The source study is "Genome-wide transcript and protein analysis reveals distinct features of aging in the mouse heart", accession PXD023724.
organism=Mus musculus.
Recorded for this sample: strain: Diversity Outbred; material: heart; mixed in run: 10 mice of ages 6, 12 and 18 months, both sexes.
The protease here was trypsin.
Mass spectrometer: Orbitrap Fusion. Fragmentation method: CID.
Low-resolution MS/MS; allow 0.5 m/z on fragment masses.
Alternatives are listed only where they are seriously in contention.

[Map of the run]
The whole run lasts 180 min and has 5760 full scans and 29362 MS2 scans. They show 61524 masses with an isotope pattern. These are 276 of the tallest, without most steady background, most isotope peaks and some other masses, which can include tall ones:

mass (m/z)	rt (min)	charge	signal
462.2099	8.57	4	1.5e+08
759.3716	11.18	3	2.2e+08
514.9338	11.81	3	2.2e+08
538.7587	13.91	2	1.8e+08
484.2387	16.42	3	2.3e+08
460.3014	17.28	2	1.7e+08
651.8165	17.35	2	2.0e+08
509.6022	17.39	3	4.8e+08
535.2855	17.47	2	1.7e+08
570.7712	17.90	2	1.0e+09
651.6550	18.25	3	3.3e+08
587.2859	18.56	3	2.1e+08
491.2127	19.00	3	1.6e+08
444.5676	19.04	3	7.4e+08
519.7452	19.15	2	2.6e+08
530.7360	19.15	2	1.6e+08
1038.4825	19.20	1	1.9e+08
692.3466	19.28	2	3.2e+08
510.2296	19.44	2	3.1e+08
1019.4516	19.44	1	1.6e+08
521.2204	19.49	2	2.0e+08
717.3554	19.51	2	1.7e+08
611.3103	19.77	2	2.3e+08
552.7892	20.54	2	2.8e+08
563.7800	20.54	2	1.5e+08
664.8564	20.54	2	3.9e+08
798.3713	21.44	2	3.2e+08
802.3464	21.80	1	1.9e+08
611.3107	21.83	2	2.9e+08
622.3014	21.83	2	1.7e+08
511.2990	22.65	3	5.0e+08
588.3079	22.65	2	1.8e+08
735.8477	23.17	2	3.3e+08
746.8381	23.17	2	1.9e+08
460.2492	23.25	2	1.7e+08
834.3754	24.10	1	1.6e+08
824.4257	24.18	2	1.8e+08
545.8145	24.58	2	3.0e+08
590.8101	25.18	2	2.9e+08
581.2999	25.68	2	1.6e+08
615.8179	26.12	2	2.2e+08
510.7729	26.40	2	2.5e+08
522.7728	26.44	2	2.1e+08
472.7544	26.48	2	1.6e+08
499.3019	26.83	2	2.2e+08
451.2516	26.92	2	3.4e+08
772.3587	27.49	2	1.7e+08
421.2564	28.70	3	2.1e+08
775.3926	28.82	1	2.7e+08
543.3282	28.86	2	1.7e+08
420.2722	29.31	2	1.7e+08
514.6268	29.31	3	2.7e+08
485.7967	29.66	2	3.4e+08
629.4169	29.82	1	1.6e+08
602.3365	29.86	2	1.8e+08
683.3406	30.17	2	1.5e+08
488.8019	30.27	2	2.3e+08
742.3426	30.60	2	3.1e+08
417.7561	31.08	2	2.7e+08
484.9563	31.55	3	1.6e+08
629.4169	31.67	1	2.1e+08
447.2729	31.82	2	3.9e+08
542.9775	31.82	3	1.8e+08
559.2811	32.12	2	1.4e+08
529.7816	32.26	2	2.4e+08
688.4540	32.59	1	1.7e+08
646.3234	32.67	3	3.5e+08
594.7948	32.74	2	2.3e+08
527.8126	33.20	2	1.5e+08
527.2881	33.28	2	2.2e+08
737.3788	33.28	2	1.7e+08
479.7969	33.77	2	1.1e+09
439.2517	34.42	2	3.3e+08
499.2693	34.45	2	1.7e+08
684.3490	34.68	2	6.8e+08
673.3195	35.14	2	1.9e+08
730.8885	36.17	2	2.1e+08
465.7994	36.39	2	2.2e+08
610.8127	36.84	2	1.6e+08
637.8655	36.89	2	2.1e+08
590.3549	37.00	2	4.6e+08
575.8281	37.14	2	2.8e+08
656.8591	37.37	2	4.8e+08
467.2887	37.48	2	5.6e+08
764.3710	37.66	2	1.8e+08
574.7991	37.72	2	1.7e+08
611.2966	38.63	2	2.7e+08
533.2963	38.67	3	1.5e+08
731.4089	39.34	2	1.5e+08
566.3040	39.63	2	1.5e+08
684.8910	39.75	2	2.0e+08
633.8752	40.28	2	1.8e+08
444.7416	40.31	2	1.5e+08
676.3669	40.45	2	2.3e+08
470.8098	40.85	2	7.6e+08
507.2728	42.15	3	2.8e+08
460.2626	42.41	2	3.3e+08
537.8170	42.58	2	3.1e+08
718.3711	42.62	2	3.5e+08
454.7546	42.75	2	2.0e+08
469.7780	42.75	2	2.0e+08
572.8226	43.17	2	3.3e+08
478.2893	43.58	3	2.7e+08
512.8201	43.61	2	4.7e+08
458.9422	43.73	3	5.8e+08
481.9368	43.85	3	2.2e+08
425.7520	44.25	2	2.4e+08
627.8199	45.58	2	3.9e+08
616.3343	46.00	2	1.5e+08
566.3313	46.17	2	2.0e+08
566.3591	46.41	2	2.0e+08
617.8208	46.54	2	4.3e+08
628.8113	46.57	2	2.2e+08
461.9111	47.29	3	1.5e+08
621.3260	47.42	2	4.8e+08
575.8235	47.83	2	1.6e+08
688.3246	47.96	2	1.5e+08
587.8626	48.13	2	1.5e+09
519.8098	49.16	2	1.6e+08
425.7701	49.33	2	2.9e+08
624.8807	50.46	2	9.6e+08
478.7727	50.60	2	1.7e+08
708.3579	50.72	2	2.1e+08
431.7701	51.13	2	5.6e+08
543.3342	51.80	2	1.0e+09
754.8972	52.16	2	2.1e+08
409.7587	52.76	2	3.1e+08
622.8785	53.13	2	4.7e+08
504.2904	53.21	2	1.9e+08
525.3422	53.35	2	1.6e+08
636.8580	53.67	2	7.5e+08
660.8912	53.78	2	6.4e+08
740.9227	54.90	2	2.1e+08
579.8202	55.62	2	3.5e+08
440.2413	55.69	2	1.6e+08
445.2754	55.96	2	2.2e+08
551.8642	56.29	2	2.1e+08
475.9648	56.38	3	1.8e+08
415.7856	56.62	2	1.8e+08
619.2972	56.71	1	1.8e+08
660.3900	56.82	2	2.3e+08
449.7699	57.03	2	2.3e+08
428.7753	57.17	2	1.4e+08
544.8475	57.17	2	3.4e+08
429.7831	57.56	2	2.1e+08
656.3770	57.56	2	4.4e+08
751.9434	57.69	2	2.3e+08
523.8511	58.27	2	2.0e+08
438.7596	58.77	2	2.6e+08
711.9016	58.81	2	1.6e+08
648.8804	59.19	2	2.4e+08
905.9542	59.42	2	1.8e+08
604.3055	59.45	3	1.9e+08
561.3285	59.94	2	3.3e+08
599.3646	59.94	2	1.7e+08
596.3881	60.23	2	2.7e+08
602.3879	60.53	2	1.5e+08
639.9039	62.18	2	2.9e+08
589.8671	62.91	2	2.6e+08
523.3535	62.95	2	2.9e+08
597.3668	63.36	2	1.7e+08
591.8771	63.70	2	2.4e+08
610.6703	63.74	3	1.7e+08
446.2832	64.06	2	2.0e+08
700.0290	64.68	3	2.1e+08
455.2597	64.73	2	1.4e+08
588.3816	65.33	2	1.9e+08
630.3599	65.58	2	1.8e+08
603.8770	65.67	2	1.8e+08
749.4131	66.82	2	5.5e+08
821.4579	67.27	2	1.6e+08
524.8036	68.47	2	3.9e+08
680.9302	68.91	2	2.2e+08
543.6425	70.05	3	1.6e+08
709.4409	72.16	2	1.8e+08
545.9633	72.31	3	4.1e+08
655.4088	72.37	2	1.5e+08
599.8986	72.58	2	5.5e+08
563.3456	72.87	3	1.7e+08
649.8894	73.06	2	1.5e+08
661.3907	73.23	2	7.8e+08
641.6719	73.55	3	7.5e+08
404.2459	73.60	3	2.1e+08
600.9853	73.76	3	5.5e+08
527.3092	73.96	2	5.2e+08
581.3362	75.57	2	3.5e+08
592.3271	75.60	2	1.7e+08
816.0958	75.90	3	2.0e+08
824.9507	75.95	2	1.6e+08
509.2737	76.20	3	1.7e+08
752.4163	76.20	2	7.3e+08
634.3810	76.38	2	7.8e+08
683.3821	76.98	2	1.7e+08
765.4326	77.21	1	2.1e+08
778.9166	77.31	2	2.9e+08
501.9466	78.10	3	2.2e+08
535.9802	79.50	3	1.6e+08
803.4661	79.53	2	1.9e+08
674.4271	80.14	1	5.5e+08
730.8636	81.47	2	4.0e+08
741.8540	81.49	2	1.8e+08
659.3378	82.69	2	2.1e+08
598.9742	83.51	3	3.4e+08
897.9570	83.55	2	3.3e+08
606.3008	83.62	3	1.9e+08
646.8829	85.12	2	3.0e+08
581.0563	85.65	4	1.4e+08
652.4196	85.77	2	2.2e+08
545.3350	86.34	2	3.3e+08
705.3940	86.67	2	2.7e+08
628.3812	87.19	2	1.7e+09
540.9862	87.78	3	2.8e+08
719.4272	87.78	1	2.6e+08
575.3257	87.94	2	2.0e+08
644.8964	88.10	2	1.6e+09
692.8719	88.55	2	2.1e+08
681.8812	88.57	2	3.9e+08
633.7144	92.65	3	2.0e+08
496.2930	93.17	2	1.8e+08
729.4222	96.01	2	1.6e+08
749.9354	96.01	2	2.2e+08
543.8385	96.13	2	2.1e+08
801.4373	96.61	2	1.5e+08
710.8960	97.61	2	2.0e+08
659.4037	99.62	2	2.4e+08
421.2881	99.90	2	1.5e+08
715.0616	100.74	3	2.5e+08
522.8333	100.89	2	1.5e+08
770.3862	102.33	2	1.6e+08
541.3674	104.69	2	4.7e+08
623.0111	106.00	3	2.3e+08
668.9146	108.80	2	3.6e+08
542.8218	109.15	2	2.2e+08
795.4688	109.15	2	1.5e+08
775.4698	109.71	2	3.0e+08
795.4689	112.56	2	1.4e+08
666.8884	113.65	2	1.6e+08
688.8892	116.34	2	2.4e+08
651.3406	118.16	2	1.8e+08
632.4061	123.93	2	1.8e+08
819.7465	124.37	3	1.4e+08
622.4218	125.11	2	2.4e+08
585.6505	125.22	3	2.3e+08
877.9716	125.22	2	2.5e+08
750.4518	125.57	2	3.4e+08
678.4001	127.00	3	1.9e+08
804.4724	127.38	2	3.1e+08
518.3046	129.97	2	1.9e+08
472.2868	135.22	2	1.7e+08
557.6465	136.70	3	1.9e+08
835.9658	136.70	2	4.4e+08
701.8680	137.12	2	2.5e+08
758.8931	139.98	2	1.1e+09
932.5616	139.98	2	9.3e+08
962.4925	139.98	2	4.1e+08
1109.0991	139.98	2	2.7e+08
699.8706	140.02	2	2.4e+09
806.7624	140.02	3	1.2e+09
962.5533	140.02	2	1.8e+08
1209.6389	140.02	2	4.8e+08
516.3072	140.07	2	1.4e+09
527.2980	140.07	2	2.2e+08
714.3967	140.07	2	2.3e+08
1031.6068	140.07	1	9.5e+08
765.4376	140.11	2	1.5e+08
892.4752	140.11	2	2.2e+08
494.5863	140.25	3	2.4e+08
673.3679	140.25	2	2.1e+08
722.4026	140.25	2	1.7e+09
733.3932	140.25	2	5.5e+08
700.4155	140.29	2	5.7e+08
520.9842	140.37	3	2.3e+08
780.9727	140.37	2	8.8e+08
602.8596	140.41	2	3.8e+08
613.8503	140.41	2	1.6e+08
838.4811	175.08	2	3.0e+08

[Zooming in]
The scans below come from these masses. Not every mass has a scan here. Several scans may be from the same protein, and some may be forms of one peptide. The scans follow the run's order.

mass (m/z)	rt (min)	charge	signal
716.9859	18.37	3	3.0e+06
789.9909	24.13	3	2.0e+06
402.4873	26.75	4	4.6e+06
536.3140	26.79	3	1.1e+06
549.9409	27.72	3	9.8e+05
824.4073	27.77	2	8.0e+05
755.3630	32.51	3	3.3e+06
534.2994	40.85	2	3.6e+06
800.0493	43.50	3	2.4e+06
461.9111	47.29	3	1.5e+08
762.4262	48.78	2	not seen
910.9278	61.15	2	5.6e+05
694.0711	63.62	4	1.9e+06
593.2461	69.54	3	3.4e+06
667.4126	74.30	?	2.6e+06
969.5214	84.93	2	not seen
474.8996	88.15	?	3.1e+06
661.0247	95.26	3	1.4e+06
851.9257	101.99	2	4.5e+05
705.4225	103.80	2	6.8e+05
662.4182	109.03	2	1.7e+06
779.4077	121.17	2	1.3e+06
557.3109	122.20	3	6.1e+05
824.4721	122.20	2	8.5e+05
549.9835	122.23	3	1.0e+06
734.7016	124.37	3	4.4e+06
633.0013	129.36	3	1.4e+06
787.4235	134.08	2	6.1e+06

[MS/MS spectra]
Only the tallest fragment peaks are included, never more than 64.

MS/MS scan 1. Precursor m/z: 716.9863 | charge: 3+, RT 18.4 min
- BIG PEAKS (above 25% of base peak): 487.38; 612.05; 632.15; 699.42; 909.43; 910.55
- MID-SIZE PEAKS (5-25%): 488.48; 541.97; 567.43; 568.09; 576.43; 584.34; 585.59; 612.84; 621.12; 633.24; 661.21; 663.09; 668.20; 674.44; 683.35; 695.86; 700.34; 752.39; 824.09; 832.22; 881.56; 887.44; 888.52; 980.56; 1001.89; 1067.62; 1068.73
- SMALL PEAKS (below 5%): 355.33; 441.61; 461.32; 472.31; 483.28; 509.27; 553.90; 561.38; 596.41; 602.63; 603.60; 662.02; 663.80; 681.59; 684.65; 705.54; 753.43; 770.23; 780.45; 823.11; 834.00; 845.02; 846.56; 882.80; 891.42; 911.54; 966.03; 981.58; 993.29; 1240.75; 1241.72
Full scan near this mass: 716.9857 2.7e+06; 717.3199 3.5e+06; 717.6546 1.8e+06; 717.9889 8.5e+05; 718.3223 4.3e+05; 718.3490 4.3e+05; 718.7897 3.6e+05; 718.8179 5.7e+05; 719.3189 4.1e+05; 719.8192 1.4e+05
Interpretation: none found

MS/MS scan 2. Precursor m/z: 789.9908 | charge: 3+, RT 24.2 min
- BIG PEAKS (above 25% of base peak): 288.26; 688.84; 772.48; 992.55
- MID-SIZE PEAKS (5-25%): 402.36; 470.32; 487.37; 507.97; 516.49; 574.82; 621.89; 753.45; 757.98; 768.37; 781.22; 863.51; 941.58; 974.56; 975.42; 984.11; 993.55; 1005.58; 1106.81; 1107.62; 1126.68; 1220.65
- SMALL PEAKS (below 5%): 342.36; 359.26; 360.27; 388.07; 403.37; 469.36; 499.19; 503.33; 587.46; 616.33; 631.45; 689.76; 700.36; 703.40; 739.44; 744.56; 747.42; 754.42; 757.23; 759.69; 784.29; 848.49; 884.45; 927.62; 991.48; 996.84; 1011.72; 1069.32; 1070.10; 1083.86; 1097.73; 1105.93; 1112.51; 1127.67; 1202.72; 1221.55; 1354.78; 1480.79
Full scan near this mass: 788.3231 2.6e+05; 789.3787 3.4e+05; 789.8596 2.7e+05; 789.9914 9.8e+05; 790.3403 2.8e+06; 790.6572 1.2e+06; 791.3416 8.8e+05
Interpretation: (+229.16)-GDGQTC(+57.02)YDIDEC(+57.02)SEQPSR + a sodium ion in place of a proton (+21.982 Da) (site open)
Certainty: 0.90
From: Nidogen-1 (Nid1, P10493)
Matched peaks:
ion	m/z
y(3)	359.26
b(2)	402.36
b(2) iso1	403.37
y(4)-H2O	469.36
y(4)-NH3	470.32
y(4)	487.37
b(4)	587.46
y(5)	616.33
y(10)++	621.89
b(10)++	688.84
y(6)	703.40
b(11)-H2O++	744.56
b(11)++	753.45
b(6)	848.49
y(7)	863.51
b(14)++	941.58
y(8)-H2O	974.56
y(16)++	984.11
y(8)	992.55
b(15)++	1005.58
b(17)++	1097.73
y(9)-NH3	1112.51
b(8)	1126.68
b(8) iso1	1127.67

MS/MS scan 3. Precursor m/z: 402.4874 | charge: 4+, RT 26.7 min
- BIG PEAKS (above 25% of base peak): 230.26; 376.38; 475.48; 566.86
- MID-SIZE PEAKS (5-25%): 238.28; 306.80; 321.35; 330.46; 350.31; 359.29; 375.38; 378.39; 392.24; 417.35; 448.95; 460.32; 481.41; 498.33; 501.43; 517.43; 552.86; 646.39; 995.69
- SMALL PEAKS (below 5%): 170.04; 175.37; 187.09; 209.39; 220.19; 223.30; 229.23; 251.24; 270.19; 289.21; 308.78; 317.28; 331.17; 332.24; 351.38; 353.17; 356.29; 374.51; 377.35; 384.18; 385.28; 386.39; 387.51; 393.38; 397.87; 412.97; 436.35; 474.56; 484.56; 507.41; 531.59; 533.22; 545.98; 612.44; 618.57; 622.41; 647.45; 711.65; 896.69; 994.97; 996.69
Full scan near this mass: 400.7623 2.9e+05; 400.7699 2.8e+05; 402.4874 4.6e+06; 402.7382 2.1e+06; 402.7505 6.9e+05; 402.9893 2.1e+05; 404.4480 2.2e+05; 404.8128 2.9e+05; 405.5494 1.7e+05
Interpretation: (+229.16)-ETGEHLVHVK(+229.16)
Certainty: 0.99
From: Filamin-A (Flna, Q8BTM8)
Matched peaks:
ion	m/z
y(2)++	238.28
y(3)++	306.80
y(4)++	356.29
b(1)	359.29
y(1)	376.38
y(1) iso1	377.35
b(8)+++	378.39
b(5)++	392.24
y(5)++	412.97
y(9)+++	417.35
b(6)++	448.95
b(2)	460.32
y(2)	475.48
y(6)++	481.41
b(7)++	498.33
b(3)	517.43
y(7)++	545.98
b(8)++	566.86
y(3)	612.44
b(4)	646.39
b(4) iso1	647.45
y(4)	711.65
b(6)	896.69
b(7)	995.69
b(7) iso1	996.69

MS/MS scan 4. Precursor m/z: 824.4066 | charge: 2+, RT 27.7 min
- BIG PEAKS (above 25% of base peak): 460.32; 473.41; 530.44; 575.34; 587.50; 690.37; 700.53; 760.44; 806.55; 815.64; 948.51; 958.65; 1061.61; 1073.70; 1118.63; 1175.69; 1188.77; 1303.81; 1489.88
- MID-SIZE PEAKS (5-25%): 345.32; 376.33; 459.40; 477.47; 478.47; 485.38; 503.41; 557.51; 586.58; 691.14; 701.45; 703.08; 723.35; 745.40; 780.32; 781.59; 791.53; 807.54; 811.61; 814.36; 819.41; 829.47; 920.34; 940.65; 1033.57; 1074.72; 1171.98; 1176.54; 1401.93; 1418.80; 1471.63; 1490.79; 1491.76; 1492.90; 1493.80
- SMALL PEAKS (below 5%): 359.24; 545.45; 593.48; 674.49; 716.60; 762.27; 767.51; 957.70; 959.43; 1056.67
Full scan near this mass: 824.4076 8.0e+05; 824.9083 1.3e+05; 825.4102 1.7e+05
Interpretation: (+229.16)-DDDDEEIGGPK(+229.16)
Certainty: 0.99
From: N-alpha-acetyltransferase 15, NatA auxiliary subunit (Naa15, Q80UM3)
Matched peaks:
ion	m/z
b(1)	345.32
y(1)	376.33
b(2)	460.32
y(2)	473.41
y(3)	530.44
b(3)	575.34
y(4)	587.50
b(4)	690.37
y(5)	700.53
y(5) iso1	701.45
a(5)	791.53
y(6)-H2O	811.61
precursor-H2O++	815.64
b(5)	819.41
y(6)	829.47
y(7)-H2O	940.65
b(6)	948.51
y(7)	958.65
a(7)	1033.57
y(8)-NH3	1056.67
b(7)	1061.61
y(8)	1073.70
y(8) iso1	1074.72
b(8)	1118.63
b(9)	1175.69
b(9) iso1	1176.54
y(9)	1188.77
y(10)	1303.81

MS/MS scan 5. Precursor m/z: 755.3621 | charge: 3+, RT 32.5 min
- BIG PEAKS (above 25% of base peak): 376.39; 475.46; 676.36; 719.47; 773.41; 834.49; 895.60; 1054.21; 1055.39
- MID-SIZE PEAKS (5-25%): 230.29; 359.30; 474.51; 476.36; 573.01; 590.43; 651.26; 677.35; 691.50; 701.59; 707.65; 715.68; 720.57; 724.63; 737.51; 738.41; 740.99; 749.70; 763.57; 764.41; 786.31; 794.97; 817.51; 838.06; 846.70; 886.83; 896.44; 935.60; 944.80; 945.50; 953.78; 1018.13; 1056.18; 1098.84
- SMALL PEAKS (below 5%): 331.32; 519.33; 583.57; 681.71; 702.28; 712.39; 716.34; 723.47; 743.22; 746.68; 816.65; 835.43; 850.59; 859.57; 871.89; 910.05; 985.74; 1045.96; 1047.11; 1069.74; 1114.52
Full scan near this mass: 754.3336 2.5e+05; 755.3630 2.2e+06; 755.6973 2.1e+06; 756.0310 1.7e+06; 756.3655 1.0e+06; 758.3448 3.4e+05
Interpretation: (+229.16)-ESTESSNTTIEDEDVK(+229.16) with a sodium ion in place of a proton (+21.982 Da) (unlocalised)
Certainty: 0.90
From: Calcium/calmodulin-dependent protein kinase type II subunit delta (Camk2d, Q6PHZ2)
Matched peaks:
ion	m/z
a(1)	331.32
b(1)	359.30
y(1)	376.39
y(2)	475.46
y(2) iso1	476.36
a(3)	519.33
y(3)	590.43
b(4)	676.36
b(4) iso1	677.35
b(11)++	715.68
y(4)	719.47
y(4) iso1	720.57
precursor-H2O+++	749.70
b(5)	763.57
b(12)-H2O++	764.41
b(12)++	773.41
y(12)++	794.97
y(5)-NH3	817.51
y(5)	834.49
y(5) iso1	835.43
b(13)++	838.06
y(13)++	859.57
b(14)++	895.60
y(14)++	910.05
y(15)++	953.78

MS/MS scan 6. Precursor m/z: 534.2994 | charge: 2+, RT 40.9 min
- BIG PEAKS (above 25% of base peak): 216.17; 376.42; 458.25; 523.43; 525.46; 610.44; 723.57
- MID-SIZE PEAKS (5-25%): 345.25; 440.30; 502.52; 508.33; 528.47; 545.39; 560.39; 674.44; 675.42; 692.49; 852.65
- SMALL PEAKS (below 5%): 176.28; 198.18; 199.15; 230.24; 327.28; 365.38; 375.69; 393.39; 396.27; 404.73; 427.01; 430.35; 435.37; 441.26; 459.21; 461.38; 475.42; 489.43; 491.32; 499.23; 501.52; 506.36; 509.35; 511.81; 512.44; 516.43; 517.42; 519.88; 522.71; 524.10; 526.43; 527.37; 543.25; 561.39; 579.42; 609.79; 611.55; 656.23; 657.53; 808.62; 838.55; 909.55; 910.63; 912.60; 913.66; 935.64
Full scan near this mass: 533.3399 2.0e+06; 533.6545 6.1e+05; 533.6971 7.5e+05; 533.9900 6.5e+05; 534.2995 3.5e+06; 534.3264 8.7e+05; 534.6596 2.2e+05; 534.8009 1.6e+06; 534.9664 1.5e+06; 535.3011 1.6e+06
Interpretation: NTEISFK(+229.16)
Certainty: 0.99
From: Fatty acid-binding protein, adipocyte (Fabp4, P04117) (or a close relative)
Matched peaks:
ion	m/z
b(2)-H2O	198.18
b(2)-NH3	199.15
b(2)	216.17
b(3)-H2O	327.28
b(3)	345.25
y(1)	376.42
a(4)	430.35
b(4)-H2O	440.30
b(4)	458.25
b(4) iso1	459.21
y(2)-NH3	506.36
y(2)	523.43
precursor-H2O++	525.46
b(5)-H2O	527.37
b(5)	545.39
y(3)	610.44
y(3) iso1	611.55
b(6)-H2O	674.44
b(6)	692.49
y(4)	723.57
y(5)	852.65
y(6)-H2O	935.64

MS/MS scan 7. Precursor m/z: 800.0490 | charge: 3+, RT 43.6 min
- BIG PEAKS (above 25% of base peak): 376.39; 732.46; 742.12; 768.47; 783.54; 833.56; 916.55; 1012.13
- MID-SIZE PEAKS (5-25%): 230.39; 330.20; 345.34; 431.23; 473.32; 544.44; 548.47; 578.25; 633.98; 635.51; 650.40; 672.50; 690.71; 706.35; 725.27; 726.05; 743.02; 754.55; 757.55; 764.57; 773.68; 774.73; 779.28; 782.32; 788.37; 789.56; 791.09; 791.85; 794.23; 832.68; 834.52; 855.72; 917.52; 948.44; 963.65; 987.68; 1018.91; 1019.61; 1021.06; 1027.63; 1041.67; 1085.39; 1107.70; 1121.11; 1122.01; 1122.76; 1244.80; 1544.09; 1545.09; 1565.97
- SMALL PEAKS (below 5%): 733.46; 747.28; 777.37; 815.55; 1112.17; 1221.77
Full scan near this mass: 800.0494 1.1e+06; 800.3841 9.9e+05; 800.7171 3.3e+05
Interpretation: none found

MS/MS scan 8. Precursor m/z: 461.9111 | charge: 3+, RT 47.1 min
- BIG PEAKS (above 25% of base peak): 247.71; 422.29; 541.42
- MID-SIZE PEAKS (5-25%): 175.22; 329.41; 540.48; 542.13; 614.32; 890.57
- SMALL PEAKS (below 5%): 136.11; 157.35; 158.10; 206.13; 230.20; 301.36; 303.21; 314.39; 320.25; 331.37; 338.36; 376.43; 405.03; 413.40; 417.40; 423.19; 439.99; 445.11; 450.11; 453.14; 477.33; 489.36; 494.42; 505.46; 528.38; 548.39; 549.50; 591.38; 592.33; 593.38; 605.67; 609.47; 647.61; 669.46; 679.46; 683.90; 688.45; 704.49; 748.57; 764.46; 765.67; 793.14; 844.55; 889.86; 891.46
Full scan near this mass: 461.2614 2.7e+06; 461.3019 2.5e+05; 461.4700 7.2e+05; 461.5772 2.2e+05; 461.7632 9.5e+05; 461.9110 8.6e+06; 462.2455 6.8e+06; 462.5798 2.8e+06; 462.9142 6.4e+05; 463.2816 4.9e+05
Interpretation: (+229.16)-VPDFSDYRR
Certainty: 0.99
From: Cytochrome b-c1 complex subunit Rieske, mitochondrial (Uqcrfs1, Q9CR68)
Matched peaks:
ion	m/z
y(1)	175.22
y(3)++	247.71
y(7)+++	320.25
b(1)	329.41
y(6)-H2O++	413.40
y(6)++	422.29
y(3)-NH3	477.33
y(8)++	528.38
b(3)	541.42
b(8)++	605.67
y(4)	609.47
y(5)-NH3	679.46
b(4)	688.45
b(6)	890.57
b(6) iso1	891.46

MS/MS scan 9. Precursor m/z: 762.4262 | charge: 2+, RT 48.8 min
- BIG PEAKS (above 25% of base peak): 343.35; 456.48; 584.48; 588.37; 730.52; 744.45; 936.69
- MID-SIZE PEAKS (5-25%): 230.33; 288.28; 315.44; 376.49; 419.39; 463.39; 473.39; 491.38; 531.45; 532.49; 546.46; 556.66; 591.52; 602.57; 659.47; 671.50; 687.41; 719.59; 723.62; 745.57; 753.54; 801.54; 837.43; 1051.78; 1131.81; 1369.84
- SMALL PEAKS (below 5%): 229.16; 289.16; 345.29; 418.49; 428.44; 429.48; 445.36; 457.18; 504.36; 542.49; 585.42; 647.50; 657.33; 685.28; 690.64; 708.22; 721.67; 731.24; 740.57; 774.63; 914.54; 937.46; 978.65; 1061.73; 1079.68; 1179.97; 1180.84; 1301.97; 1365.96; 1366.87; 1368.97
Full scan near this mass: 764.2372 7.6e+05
Interpretation: (+229.16)-DQN(+0.98)VFVSQK(+229.16)
Certainty: 0.98
From: Collagen alpha-3(VI) chain (Col6a3, E9PWQ3)
Matched peaks:
ion	m/z
b(1)	345.29
y(1)	376.49
y(5)++	419.39
a(2)	445.36
b(2)-NH3	456.48
b(2)	473.39
y(2)	504.36
b(3)	588.37
y(3)	591.52
a(4)	659.47
b(4)	687.41
y(4)	690.64
precursor-H2O++	753.54
y(5)	837.43
y(6)	936.69
y(7)	1051.78
b(8)-NH3	1131.81

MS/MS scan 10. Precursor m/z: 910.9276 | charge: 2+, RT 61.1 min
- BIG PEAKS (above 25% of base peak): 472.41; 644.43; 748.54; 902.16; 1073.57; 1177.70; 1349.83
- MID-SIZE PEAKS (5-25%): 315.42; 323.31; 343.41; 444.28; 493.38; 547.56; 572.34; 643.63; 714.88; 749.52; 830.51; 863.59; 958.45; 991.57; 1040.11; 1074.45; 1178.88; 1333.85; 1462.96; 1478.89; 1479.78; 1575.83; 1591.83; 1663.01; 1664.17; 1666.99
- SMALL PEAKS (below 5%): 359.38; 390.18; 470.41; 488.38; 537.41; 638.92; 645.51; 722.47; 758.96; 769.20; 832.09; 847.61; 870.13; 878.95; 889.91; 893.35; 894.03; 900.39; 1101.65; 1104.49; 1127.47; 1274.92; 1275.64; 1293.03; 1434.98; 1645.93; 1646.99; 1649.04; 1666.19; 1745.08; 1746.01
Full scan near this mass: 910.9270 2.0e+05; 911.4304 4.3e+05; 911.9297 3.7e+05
Interpretation: (+229.16)-IEGDGEQDMEEIAR
Certainty: 0.99
From: Caldesmon 1 (Cald1, E9QA15)
Matched peaks:
ion	m/z
a(1)	315.42
b(1)	343.41
y(3)	359.38
a(2)	444.28
y(4)-H2O	470.41
b(2)	472.41
y(4)	488.38
b(4)	644.43
b(4) iso1	645.51
y(6)	748.54
y(6) iso1	749.52
b(6)	830.51
y(7)	863.59
precursor-H2O++	902.16
b(7)	958.45
y(8)	991.57
b(8)	1073.57
b(8) iso1	1074.45
y(10)	1177.70
y(10) iso1	1178.88
y(11)-NH3	1275.64
b(10)	1333.85
y(12)	1349.83
b(11)	1462.96
y(13)	1478.89
y(13) iso1	1479.78
b(12)	1575.83
b(13)	1646.99

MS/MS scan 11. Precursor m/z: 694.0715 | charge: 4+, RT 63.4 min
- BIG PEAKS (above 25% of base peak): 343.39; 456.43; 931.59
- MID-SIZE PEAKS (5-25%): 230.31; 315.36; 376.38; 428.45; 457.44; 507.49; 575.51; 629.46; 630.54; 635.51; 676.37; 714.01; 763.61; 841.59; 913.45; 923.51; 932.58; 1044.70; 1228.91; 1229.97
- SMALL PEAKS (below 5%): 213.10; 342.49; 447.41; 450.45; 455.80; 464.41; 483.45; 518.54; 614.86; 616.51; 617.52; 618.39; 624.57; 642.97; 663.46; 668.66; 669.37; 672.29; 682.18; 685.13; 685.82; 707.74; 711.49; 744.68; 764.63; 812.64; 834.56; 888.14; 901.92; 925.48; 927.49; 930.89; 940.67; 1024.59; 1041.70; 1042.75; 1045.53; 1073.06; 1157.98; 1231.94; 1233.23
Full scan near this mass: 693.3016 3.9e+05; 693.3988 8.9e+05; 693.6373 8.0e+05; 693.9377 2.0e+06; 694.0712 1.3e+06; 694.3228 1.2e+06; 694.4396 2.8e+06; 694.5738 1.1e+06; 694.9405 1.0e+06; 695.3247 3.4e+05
Interpretation: (+229.16)-LGTQPDSASSTYQENYEQMK(+229.16), carrying a calcium ion in place of two protons (+37.947 Da) at an undetermined site
Certainty: 0.90
From: Methylcrotonoyl-CoA carboxylase beta chain, mitochondrial (Mccc2, Q3ULD5)
Matched peaks:
ion	m/z
a(1)	315.36
b(1)	343.39
y(1)	376.38
b(3)-H2O	483.45
y(2)	507.49
b(4)	629.46
y(3)	635.51
b(6)	841.59
y(12)++	888.14
y(13)++	923.51
y(5)	927.49
y(6)	1041.70

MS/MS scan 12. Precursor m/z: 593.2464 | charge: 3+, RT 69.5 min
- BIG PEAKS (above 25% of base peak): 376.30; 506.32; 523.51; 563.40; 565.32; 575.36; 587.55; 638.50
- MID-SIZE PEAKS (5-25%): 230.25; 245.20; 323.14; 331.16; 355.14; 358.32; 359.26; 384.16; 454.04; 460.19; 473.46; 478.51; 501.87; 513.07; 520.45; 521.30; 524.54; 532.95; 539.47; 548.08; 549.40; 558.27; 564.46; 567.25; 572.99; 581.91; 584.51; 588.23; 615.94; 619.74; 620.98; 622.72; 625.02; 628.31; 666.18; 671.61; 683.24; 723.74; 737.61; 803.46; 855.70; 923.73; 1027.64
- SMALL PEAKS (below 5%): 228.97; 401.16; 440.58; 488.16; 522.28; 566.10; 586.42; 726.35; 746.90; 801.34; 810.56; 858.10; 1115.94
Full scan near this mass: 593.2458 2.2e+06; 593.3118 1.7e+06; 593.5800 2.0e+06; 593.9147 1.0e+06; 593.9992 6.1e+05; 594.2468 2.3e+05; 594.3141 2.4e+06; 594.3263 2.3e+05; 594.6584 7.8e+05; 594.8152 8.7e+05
Interpretation: no peptide assigned

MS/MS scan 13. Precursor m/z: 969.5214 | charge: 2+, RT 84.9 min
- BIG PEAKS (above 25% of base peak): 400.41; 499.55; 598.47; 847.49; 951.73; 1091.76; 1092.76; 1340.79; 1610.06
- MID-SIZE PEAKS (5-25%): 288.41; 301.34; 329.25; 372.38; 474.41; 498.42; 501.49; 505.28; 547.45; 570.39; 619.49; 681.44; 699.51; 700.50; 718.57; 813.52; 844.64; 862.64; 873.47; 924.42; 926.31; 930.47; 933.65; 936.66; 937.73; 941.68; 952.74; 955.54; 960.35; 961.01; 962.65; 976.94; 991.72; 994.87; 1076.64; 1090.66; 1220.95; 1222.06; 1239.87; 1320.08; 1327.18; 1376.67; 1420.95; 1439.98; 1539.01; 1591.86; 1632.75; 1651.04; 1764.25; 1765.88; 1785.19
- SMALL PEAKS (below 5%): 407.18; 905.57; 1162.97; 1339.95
Interpretation: (+229.16)-VAVVTYNN(+0.98)EVTTEIR
Certainty: 0.99
From: Collagen alpha-3(VI) chain (Col6a3, E9PWQ3)
Matched peaks:
ion	m/z
y(2)	288.41
a(1)	301.34
b(1)	329.25
a(2)	372.38
b(2)	400.41
b(3)	499.55
y(4)-NH3	501.49
a(4)	570.39
b(4)	598.47
y(5)	619.49
b(5)-H2O	681.44
b(5)	699.51
y(6)	718.57
b(6)-H2O	844.64
y(7)	847.49
b(6)	862.64
y(8)	962.65
b(7)	976.94
y(9)	1076.64
b(8)	1091.76
b(8) iso1	1092.76
b(9)	1220.95
b(9) iso1	1222.06
y(10)	1239.87
b(10)	1320.08
y(11)	1340.79
b(11)	1420.95
y(12)	1439.98
y(13)	1539.01
y(14)-H2O	1591.86
y(14)	1610.06
b(13)	1651.04
b(14)	1764.25

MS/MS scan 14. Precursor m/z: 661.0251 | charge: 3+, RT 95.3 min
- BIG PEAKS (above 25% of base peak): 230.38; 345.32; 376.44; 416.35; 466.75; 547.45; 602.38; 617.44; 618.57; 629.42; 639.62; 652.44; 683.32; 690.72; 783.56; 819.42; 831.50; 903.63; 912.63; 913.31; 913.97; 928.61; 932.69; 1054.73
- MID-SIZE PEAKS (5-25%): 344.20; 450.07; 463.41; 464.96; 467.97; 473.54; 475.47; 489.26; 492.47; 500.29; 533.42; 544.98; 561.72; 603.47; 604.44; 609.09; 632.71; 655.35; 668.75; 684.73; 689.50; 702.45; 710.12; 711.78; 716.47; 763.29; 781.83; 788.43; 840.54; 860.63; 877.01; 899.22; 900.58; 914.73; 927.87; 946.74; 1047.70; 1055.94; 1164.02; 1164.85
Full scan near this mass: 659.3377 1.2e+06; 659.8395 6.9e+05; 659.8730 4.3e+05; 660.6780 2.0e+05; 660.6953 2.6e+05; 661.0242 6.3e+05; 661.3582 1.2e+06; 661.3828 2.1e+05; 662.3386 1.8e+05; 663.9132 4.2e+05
Interpretation: (+229.16)-DAGEGGLSLAIEGPSK(+229.16) with a sodium ion in place of a proton (+21.982 Da); the site is not settled
Certainty: 0.90
From: Filamin-A (Flna, Q8BTM8)
Matched peaks:
ion	m/z
b(1)	345.32
y(1)	376.44
b(2)	416.35
y(2)	463.41
y(8)++	533.42
b(4)	602.38
b(4) iso1	603.47
y(4)	617.44
y(4) iso1	618.57
precursor-H2O+++	655.35
y(12)++	690.72
b(13)-H2O++	702.45
b(13)++	711.78
b(6)	716.47
y(14)++	783.56
y(15)++	819.42
y(8)-H2O	1047.70

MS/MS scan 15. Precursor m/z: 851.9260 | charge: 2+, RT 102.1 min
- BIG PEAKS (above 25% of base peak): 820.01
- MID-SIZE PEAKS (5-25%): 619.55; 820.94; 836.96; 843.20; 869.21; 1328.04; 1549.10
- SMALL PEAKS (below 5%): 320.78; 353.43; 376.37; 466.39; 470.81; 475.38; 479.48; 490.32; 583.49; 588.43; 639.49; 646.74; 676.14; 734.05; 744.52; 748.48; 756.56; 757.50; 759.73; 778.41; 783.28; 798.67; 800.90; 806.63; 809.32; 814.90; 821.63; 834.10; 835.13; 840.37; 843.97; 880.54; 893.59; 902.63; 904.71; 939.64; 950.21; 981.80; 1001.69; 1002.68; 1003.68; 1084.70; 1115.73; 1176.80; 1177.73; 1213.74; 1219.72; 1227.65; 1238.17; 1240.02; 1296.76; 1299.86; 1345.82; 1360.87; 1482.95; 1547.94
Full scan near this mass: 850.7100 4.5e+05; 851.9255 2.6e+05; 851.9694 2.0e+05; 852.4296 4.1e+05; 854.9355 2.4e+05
Interpretation: (+229.16)-IFEGM(+15.99)PVTFTC(+57.02)R
Certainty: 0.90
From: Palladin (Palld, Q9ET54)
Matched peaks:
ion	m/z
b(2)	490.32
y(4)	583.49
b(3)	619.55
y(7)	880.54
b(6)-H2O	902.63
b(7)-H2O	1001.69
y(9)	1084.70
y(10)	1213.74

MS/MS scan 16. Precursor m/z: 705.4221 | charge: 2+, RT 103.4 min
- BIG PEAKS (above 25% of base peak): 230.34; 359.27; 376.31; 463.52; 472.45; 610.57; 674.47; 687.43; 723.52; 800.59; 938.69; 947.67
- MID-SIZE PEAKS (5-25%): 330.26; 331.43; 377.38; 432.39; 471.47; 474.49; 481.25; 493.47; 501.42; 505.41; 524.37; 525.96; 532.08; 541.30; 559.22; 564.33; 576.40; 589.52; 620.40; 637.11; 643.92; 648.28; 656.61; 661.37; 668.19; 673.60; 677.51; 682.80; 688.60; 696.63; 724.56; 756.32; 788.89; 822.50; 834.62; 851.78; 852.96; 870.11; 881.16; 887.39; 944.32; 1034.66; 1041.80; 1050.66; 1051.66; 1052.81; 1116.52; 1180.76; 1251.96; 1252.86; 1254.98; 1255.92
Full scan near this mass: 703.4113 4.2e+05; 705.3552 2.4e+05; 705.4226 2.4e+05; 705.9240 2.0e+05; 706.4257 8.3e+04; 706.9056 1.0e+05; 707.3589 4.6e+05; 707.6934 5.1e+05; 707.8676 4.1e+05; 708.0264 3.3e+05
Interpretation: (+229.16)-EISQIFSK(+229.16)
Certainty: 0.99
From: Palladin (Palld, Q9ET54)
Matched peaks:
ion	m/z
a(1)	331.43
b(1)	359.27
y(1)	376.31
y(2)	463.52
b(2)	472.45
b(3)-H2O	541.30
b(3)	559.22
y(3)	610.57
b(4)	687.43
b(4) iso1	688.60
precursor-H2O++	696.63
y(4)	723.52
y(4) iso1	724.56
b(5)	800.59
y(5)-NH3	834.62
y(5)	851.78
y(5) iso1	852.96
y(6)	938.69
b(6)	947.67
b(7)	1034.66
y(7)	1051.66
y(7) iso1	1052.81

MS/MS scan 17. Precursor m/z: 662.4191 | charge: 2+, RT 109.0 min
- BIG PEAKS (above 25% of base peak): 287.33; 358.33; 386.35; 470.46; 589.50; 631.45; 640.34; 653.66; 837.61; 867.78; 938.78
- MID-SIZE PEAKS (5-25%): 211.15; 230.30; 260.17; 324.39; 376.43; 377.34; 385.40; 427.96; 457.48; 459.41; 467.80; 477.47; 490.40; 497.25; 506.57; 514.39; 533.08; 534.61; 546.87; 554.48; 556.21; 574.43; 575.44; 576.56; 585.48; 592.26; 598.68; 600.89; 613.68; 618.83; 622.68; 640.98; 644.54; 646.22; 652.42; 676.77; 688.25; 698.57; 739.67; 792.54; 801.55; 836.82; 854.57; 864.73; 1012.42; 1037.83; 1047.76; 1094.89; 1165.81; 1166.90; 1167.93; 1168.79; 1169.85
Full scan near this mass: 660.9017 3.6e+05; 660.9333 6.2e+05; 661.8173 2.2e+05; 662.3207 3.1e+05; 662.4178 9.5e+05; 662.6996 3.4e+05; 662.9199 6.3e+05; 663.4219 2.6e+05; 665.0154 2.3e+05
Interpretation: (+229.16)-GVAGALRPLLQ
Certainty: 0.99
From: Cytochrome b-c1 complex subunit Rieske, mitochondrial (Uqcrfs1, Q9CR68)
Matched peaks:
ion	m/z
y(2)	260.17
b(1)	287.33
a(2)	358.33
b(2)	386.35
b(7)++	427.96
b(3)	457.48
y(4)	470.46
b(4)	514.39
b(9)++	533.08
b(5)	585.48
b(10)++	589.50
precursor-H2O++	653.66
b(6)	698.57
y(6)	739.67
b(7)-NH3	837.61
b(7)	854.57
y(8)	867.78
y(9)	938.78
y(10)	1037.83
b(9)-NH3	1047.76

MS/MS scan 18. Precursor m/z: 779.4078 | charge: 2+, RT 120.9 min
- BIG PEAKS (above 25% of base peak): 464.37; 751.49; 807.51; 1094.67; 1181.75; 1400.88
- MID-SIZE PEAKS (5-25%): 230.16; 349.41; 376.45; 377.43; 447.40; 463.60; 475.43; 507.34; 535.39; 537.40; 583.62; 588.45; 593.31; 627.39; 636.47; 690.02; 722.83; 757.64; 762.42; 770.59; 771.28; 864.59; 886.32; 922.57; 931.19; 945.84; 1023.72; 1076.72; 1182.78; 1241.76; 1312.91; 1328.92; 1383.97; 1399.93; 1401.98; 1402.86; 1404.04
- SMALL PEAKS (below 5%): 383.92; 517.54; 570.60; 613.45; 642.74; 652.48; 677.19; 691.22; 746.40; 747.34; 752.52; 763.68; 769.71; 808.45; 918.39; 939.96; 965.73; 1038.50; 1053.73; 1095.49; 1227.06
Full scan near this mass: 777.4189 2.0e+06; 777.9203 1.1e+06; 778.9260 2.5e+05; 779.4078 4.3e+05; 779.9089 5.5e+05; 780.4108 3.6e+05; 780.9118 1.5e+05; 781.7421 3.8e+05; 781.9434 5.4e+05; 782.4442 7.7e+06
Interpretation: (+229.16)-FSATDLTEFAAR
Certainty: 0.99
From: 3-ketoacyl-CoA thiolase, mitochondrial (Acaa2, Q8BWT1)
Matched peaks:
ion	m/z
a(1)	349.41
y(4) or b(2)	464.37
a(3)	507.34
b(3)-H2O	517.54
b(3)	535.39
y(5)	593.31
b(4)	636.47
b(5)	751.49
b(5) iso1	752.52
precursor-H2O++	770.59
precursor-NH3++	771.28
y(7)	807.51
y(7) iso1	808.45
b(6)	864.59
y(8)	922.57
b(7)	965.73
y(9)	1023.72
b(8)-H2O or y(10)-H2O	1076.72
y(10)	1094.67
y(10) iso1	1095.49
y(11)	1181.75
y(11) iso1	1182.78
b(9)	1241.76
b(10)	1312.91

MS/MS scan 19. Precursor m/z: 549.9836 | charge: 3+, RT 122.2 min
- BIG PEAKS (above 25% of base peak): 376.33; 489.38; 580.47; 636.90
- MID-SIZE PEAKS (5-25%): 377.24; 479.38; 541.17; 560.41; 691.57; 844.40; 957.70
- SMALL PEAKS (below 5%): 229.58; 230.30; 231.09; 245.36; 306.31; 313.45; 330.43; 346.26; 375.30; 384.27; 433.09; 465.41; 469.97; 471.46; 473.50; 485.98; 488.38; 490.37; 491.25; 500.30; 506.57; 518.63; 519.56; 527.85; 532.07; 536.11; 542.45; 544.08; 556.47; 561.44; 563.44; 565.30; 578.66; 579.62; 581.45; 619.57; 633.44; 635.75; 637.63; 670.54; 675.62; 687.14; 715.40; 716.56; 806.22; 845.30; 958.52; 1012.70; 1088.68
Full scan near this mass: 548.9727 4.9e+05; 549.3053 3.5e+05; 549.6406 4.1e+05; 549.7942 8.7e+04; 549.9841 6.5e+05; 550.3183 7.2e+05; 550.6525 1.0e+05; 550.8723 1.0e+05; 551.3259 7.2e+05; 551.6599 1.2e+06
Interpretation: (+229.16)-QVEEEIMALK(+229.16)
Certainty: 0.99
From: Plectin (Plec, Q9QXS1)
Matched peaks:
ion	m/z
y(4)++	346.26
y(1)	376.33
y(1) iso1	377.24
y(2)-H2O	471.46
b(6)++	479.38
y(2)	489.38
y(2) iso1	490.37
y(3)-H2O	542.45
precursor-H2O+++	544.08
y(3)	560.41
y(3) iso1	561.44
b(8)++	580.47
b(9)++	636.90
y(4)	691.57
b(4)	715.40
b(4) iso1	716.56
b(5)	844.40
b(5) iso1	845.30
b(6)	957.70
b(6) iso1	958.52

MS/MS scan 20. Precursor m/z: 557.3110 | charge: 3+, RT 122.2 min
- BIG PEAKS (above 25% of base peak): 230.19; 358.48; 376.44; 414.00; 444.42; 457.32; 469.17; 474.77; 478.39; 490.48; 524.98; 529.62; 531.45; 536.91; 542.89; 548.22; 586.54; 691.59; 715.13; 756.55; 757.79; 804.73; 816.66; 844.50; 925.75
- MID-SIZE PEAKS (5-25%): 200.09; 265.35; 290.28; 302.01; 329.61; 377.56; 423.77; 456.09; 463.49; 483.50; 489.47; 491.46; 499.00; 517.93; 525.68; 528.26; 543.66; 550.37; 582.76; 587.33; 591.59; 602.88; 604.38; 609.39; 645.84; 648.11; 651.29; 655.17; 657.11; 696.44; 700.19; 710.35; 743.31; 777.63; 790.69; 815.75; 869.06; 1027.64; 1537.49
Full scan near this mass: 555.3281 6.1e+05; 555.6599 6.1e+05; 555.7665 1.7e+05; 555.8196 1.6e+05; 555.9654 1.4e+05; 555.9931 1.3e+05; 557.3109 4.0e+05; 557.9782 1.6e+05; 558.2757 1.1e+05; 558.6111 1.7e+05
Relative to scan 19, this peptide measures about 21.98 Da heavier. Recurring here: scan 19's y(1), y(2) and y(4). Shifted by that mass, divided by the ion's charge: scan 19's b(6)++ to 490.48, b(8)++ to 591.59.
Interpretation: (+229.16)-QVEEEIMALK(+229.16), carrying a sodium ion in place of a proton (+21.982 Da) at an undetermined site
Certainty: 0.90
From: Plectin (Plec, Q9QXS1)
Matched peaks:
ion	m/z
y(1)	376.44
y(1) iso1	377.56
b(2)	457.32
y(6)++	478.39
y(2)	489.47
b(6)++	490.48
y(7)++	542.89
b(3)	586.54
b(8)++	591.59
b(9)++ or y(9)-H2O++	648.11
y(9)++	657.11
y(4)	691.59
y(5)	804.73

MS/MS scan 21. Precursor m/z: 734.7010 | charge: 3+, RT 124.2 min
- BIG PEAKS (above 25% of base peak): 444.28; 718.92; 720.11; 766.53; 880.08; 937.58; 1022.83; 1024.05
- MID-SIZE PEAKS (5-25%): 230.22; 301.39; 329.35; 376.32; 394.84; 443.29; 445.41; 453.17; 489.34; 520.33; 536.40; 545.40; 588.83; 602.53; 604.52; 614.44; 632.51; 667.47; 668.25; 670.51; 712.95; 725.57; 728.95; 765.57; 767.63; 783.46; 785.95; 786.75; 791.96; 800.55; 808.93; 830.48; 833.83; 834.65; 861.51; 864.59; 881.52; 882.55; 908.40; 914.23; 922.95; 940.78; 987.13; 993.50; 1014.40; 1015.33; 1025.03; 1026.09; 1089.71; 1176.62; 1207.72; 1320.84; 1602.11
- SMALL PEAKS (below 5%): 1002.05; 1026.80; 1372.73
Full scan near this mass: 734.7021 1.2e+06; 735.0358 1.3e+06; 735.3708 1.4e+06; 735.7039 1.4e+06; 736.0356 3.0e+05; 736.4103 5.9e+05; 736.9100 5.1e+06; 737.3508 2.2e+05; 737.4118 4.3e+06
Interpretation: (+229.16)-VDTSPTPVSWDVMC(+57.02)K(+229.16), carrying a sodium ion in place of a proton (+21.982 Da) at an undetermined site
Certainty: 0.90
From: NADH dehydrogenase [ubiquinone] 1 beta subcomplex subunit 8, mitochondrial (Ndufb8, Q9D6J5)
Matched peaks:
ion	m/z
a(1)	301.39
b(1)	329.35
y(1)	376.32
b(2)	444.28
b(2) iso1	445.41
y(2)	536.40
b(3)	545.40
y(7)++	588.83
a(4)	604.52
b(4)-H2O	614.44
b(4)	632.51
y(3)	667.47
b(11)++	718.92
y(4)	766.53
y(4) iso1	767.63
y(11)++	785.95
b(6)	830.48
y(13)++	880.08
b(14)++	914.23
y(14)++	937.58
b(8)	1026.80
y(6)	1089.71
y(7)	1176.62
y(9)	1372.73

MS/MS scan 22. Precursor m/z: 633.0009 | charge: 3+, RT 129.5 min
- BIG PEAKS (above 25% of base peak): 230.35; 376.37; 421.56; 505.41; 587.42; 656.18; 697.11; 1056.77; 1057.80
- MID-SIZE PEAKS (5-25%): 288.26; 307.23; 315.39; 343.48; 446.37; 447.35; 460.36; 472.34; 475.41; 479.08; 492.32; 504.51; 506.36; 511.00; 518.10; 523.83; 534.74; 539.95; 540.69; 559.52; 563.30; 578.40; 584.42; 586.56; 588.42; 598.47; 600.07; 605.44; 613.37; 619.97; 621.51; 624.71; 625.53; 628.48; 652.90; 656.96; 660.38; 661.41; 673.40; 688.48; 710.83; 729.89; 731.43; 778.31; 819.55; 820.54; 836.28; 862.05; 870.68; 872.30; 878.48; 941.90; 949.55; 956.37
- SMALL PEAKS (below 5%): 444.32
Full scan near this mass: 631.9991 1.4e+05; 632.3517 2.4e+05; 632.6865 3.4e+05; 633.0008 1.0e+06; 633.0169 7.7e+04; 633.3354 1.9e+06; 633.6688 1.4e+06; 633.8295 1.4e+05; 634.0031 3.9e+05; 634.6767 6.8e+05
Interpretation: (+229.16)-LEDLLQDAQDEK(+229.16) + a sodium ion in place of a proton (+21.982 Da) (site open)
Certainty: 0.90
From: Plectin (Plec, Q9QXS1)
Matched peaks:
ion	m/z
a(1)	315.39
y(1)	376.37
y(5)++	421.56
a(2)	444.32
b(2)	472.34
y(2)	505.41
y(2) iso1	506.36
b(3)	587.42
b(3) iso1	588.42
b(9)++	628.48
y(9)++	656.18
b(10)++	697.11
b(7)	1056.77

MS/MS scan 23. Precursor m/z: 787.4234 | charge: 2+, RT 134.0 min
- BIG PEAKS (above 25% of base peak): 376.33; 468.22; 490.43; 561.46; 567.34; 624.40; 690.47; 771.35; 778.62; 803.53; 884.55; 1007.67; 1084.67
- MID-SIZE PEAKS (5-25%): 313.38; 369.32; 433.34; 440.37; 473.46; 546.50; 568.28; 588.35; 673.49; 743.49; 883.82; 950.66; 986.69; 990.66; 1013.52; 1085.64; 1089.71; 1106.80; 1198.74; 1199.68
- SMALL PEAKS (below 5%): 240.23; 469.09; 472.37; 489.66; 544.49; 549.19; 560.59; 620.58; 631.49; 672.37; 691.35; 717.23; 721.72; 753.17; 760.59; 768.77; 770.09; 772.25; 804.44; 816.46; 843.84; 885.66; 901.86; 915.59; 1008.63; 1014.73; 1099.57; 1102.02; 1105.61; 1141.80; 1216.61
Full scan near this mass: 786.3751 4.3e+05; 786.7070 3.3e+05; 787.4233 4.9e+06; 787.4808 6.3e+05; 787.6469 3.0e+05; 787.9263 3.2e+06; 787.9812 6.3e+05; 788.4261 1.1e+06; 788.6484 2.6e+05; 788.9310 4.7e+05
Interpretation: (+229.16)-LEDLLAQADAER with an M+1 precursor
Certainty: 0.45
Other candidates: (+229.16)-LEDLLAQ(+0.98)ADAER (0.05); something else (0.50)
Either deamidation, or the instrument picked a heavier isotope.
From: Ciliary rootlet coiled-coil protein 2 (Crocc2, F6XLV1), if the peptide is right
Matched peaks under the best match:
ion	m/z
y(4)-NH3	473.46
y(4)	490.43
y(5)-NH3	544.49
y(5)	561.46
y(7)-NH3	743.49
y(7)	760.59
b(6)	884.55
b(6) iso1	885.66
y(9)	986.69
b(9)	1198.74

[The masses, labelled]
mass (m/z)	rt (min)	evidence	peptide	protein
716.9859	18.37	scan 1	unknown	-
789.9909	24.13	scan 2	(+229.16)-GDGQTC(+57.02)YDIDEC(+57.02)SEQPSR plus a sodium ion in place of a proton (+21.982 Da), site not determined	Nid1
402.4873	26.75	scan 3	(+229.16)-ETGEHLVHVK(+229.16)	Flna
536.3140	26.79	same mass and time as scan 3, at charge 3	(+229.16)-ETGEHLVHVK(+229.16)	Flna
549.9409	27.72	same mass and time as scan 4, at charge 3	(+229.16)-DDDDEEIGGPK(+229.16)	Naa15
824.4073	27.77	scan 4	(+229.16)-DDDDEEIGGPK(+229.16)	Naa15
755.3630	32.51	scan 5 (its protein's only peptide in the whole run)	(+229.16)-ESTESSNTTIEDEDVK(+229.16) with a sodium ion in place of a proton (+21.982 Da) (unlocalised)	Camk2d (rests on one peptide)
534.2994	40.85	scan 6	NTEISFK(+229.16)	Fabp4 (or a close relative)
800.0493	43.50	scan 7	unknown	-
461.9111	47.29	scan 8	(+229.16)-VPDFSDYRR	Uqcrfs1
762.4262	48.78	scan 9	(+229.16)-DQN(+0.98)VFVSQK(+229.16)	Col6a3
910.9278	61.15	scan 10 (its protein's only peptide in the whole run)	(+229.16)-IEGDGEQDMEEIAR	Cald1 (rests on one peptide)
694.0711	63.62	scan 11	(+229.16)-LGTQPDSASSTYQENYEQMK(+229.16) with a calcium ion in place of two protons (+37.947 Da) (unlocalised)	Mccc2
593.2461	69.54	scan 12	unknown	-
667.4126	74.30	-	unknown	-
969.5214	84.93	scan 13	(+229.16)-VAVVTYNN(+0.98)EVTTEIR	Col6a3
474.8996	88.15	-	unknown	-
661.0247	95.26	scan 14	(+229.16)-DAGEGGLSLAIEGPSK(+229.16) with a sodium ion in place of a proton (+21.982 Da) (unlocalised)	Flna
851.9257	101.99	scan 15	(+229.16)-IFEGM(+15.99)PVTFTC(+57.02)R	Palld
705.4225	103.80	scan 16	(+229.16)-EISQIFSK(+229.16)	Palld
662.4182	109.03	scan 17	(+229.16)-GVAGALRPLLQ	Uqcrfs1
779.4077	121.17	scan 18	(+229.16)-FSATDLTEFAAR	Acaa2
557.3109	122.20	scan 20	(+229.16)-QVEEEIMALK(+229.16) and a sodium ion in place of a proton (+21.982 Da), position not fixed by the fragments	Plec
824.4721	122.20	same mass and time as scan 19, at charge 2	(+229.16)-QVEEEIMALK(+229.16)	Plec
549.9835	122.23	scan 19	(+229.16)-QVEEEIMALK(+229.16)	Plec
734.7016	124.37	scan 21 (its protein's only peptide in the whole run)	(+229.16)-VDTSPTPVSWDVMC(+57.02)K(+229.16), carrying a sodium ion in place of a proton (+21.982 Da) at an undetermined site	Ndufb8 (rests on one peptide)
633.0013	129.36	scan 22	(+229.16)-LEDLLQDAQDEK(+229.16) plus a sodium ion in place of a proton (+21.982 Da), site not determined	Plec
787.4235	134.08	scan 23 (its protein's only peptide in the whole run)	(+229.16)-LEDLLAQADAER with an M+1 precursor (only a guess)	Crocc2, if the peptide is right (rests on one peptide)

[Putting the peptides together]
- Scans 3 and 14: 2 peptides of Filamin-A (Flna, Q8BTM8). These scans cover residues 1892-1907 and 2015-2024 of its 2647 residues.
- Scans 8 and 17: 2 peptides of Cytochrome b-c1 complex subunit Rieske, mitochondrial (Uqcrfs1, Q9CR68). These scans cover residues 21-31 and 85-93 of its 274 residues.
- Scans 9 and 13: 2 peptides of Collagen alpha-3(VI) chain (Col6a3, E9PWQ3). These scans cover residues 1845-1853 and 2442-2456 of its 3284 residues.
- Scans 15 and 16: 2 peptides of Palladin (Palld, Q9ET54). These scans cover residues 63-70 and 1037-1048 of its 1408 residues.
- Scans 19, 20 and 22: 2 peptides of Plectin (Plec, Q9QXS1). These scans cover residues 905-916 and 2067-2076 of its 4691 residues.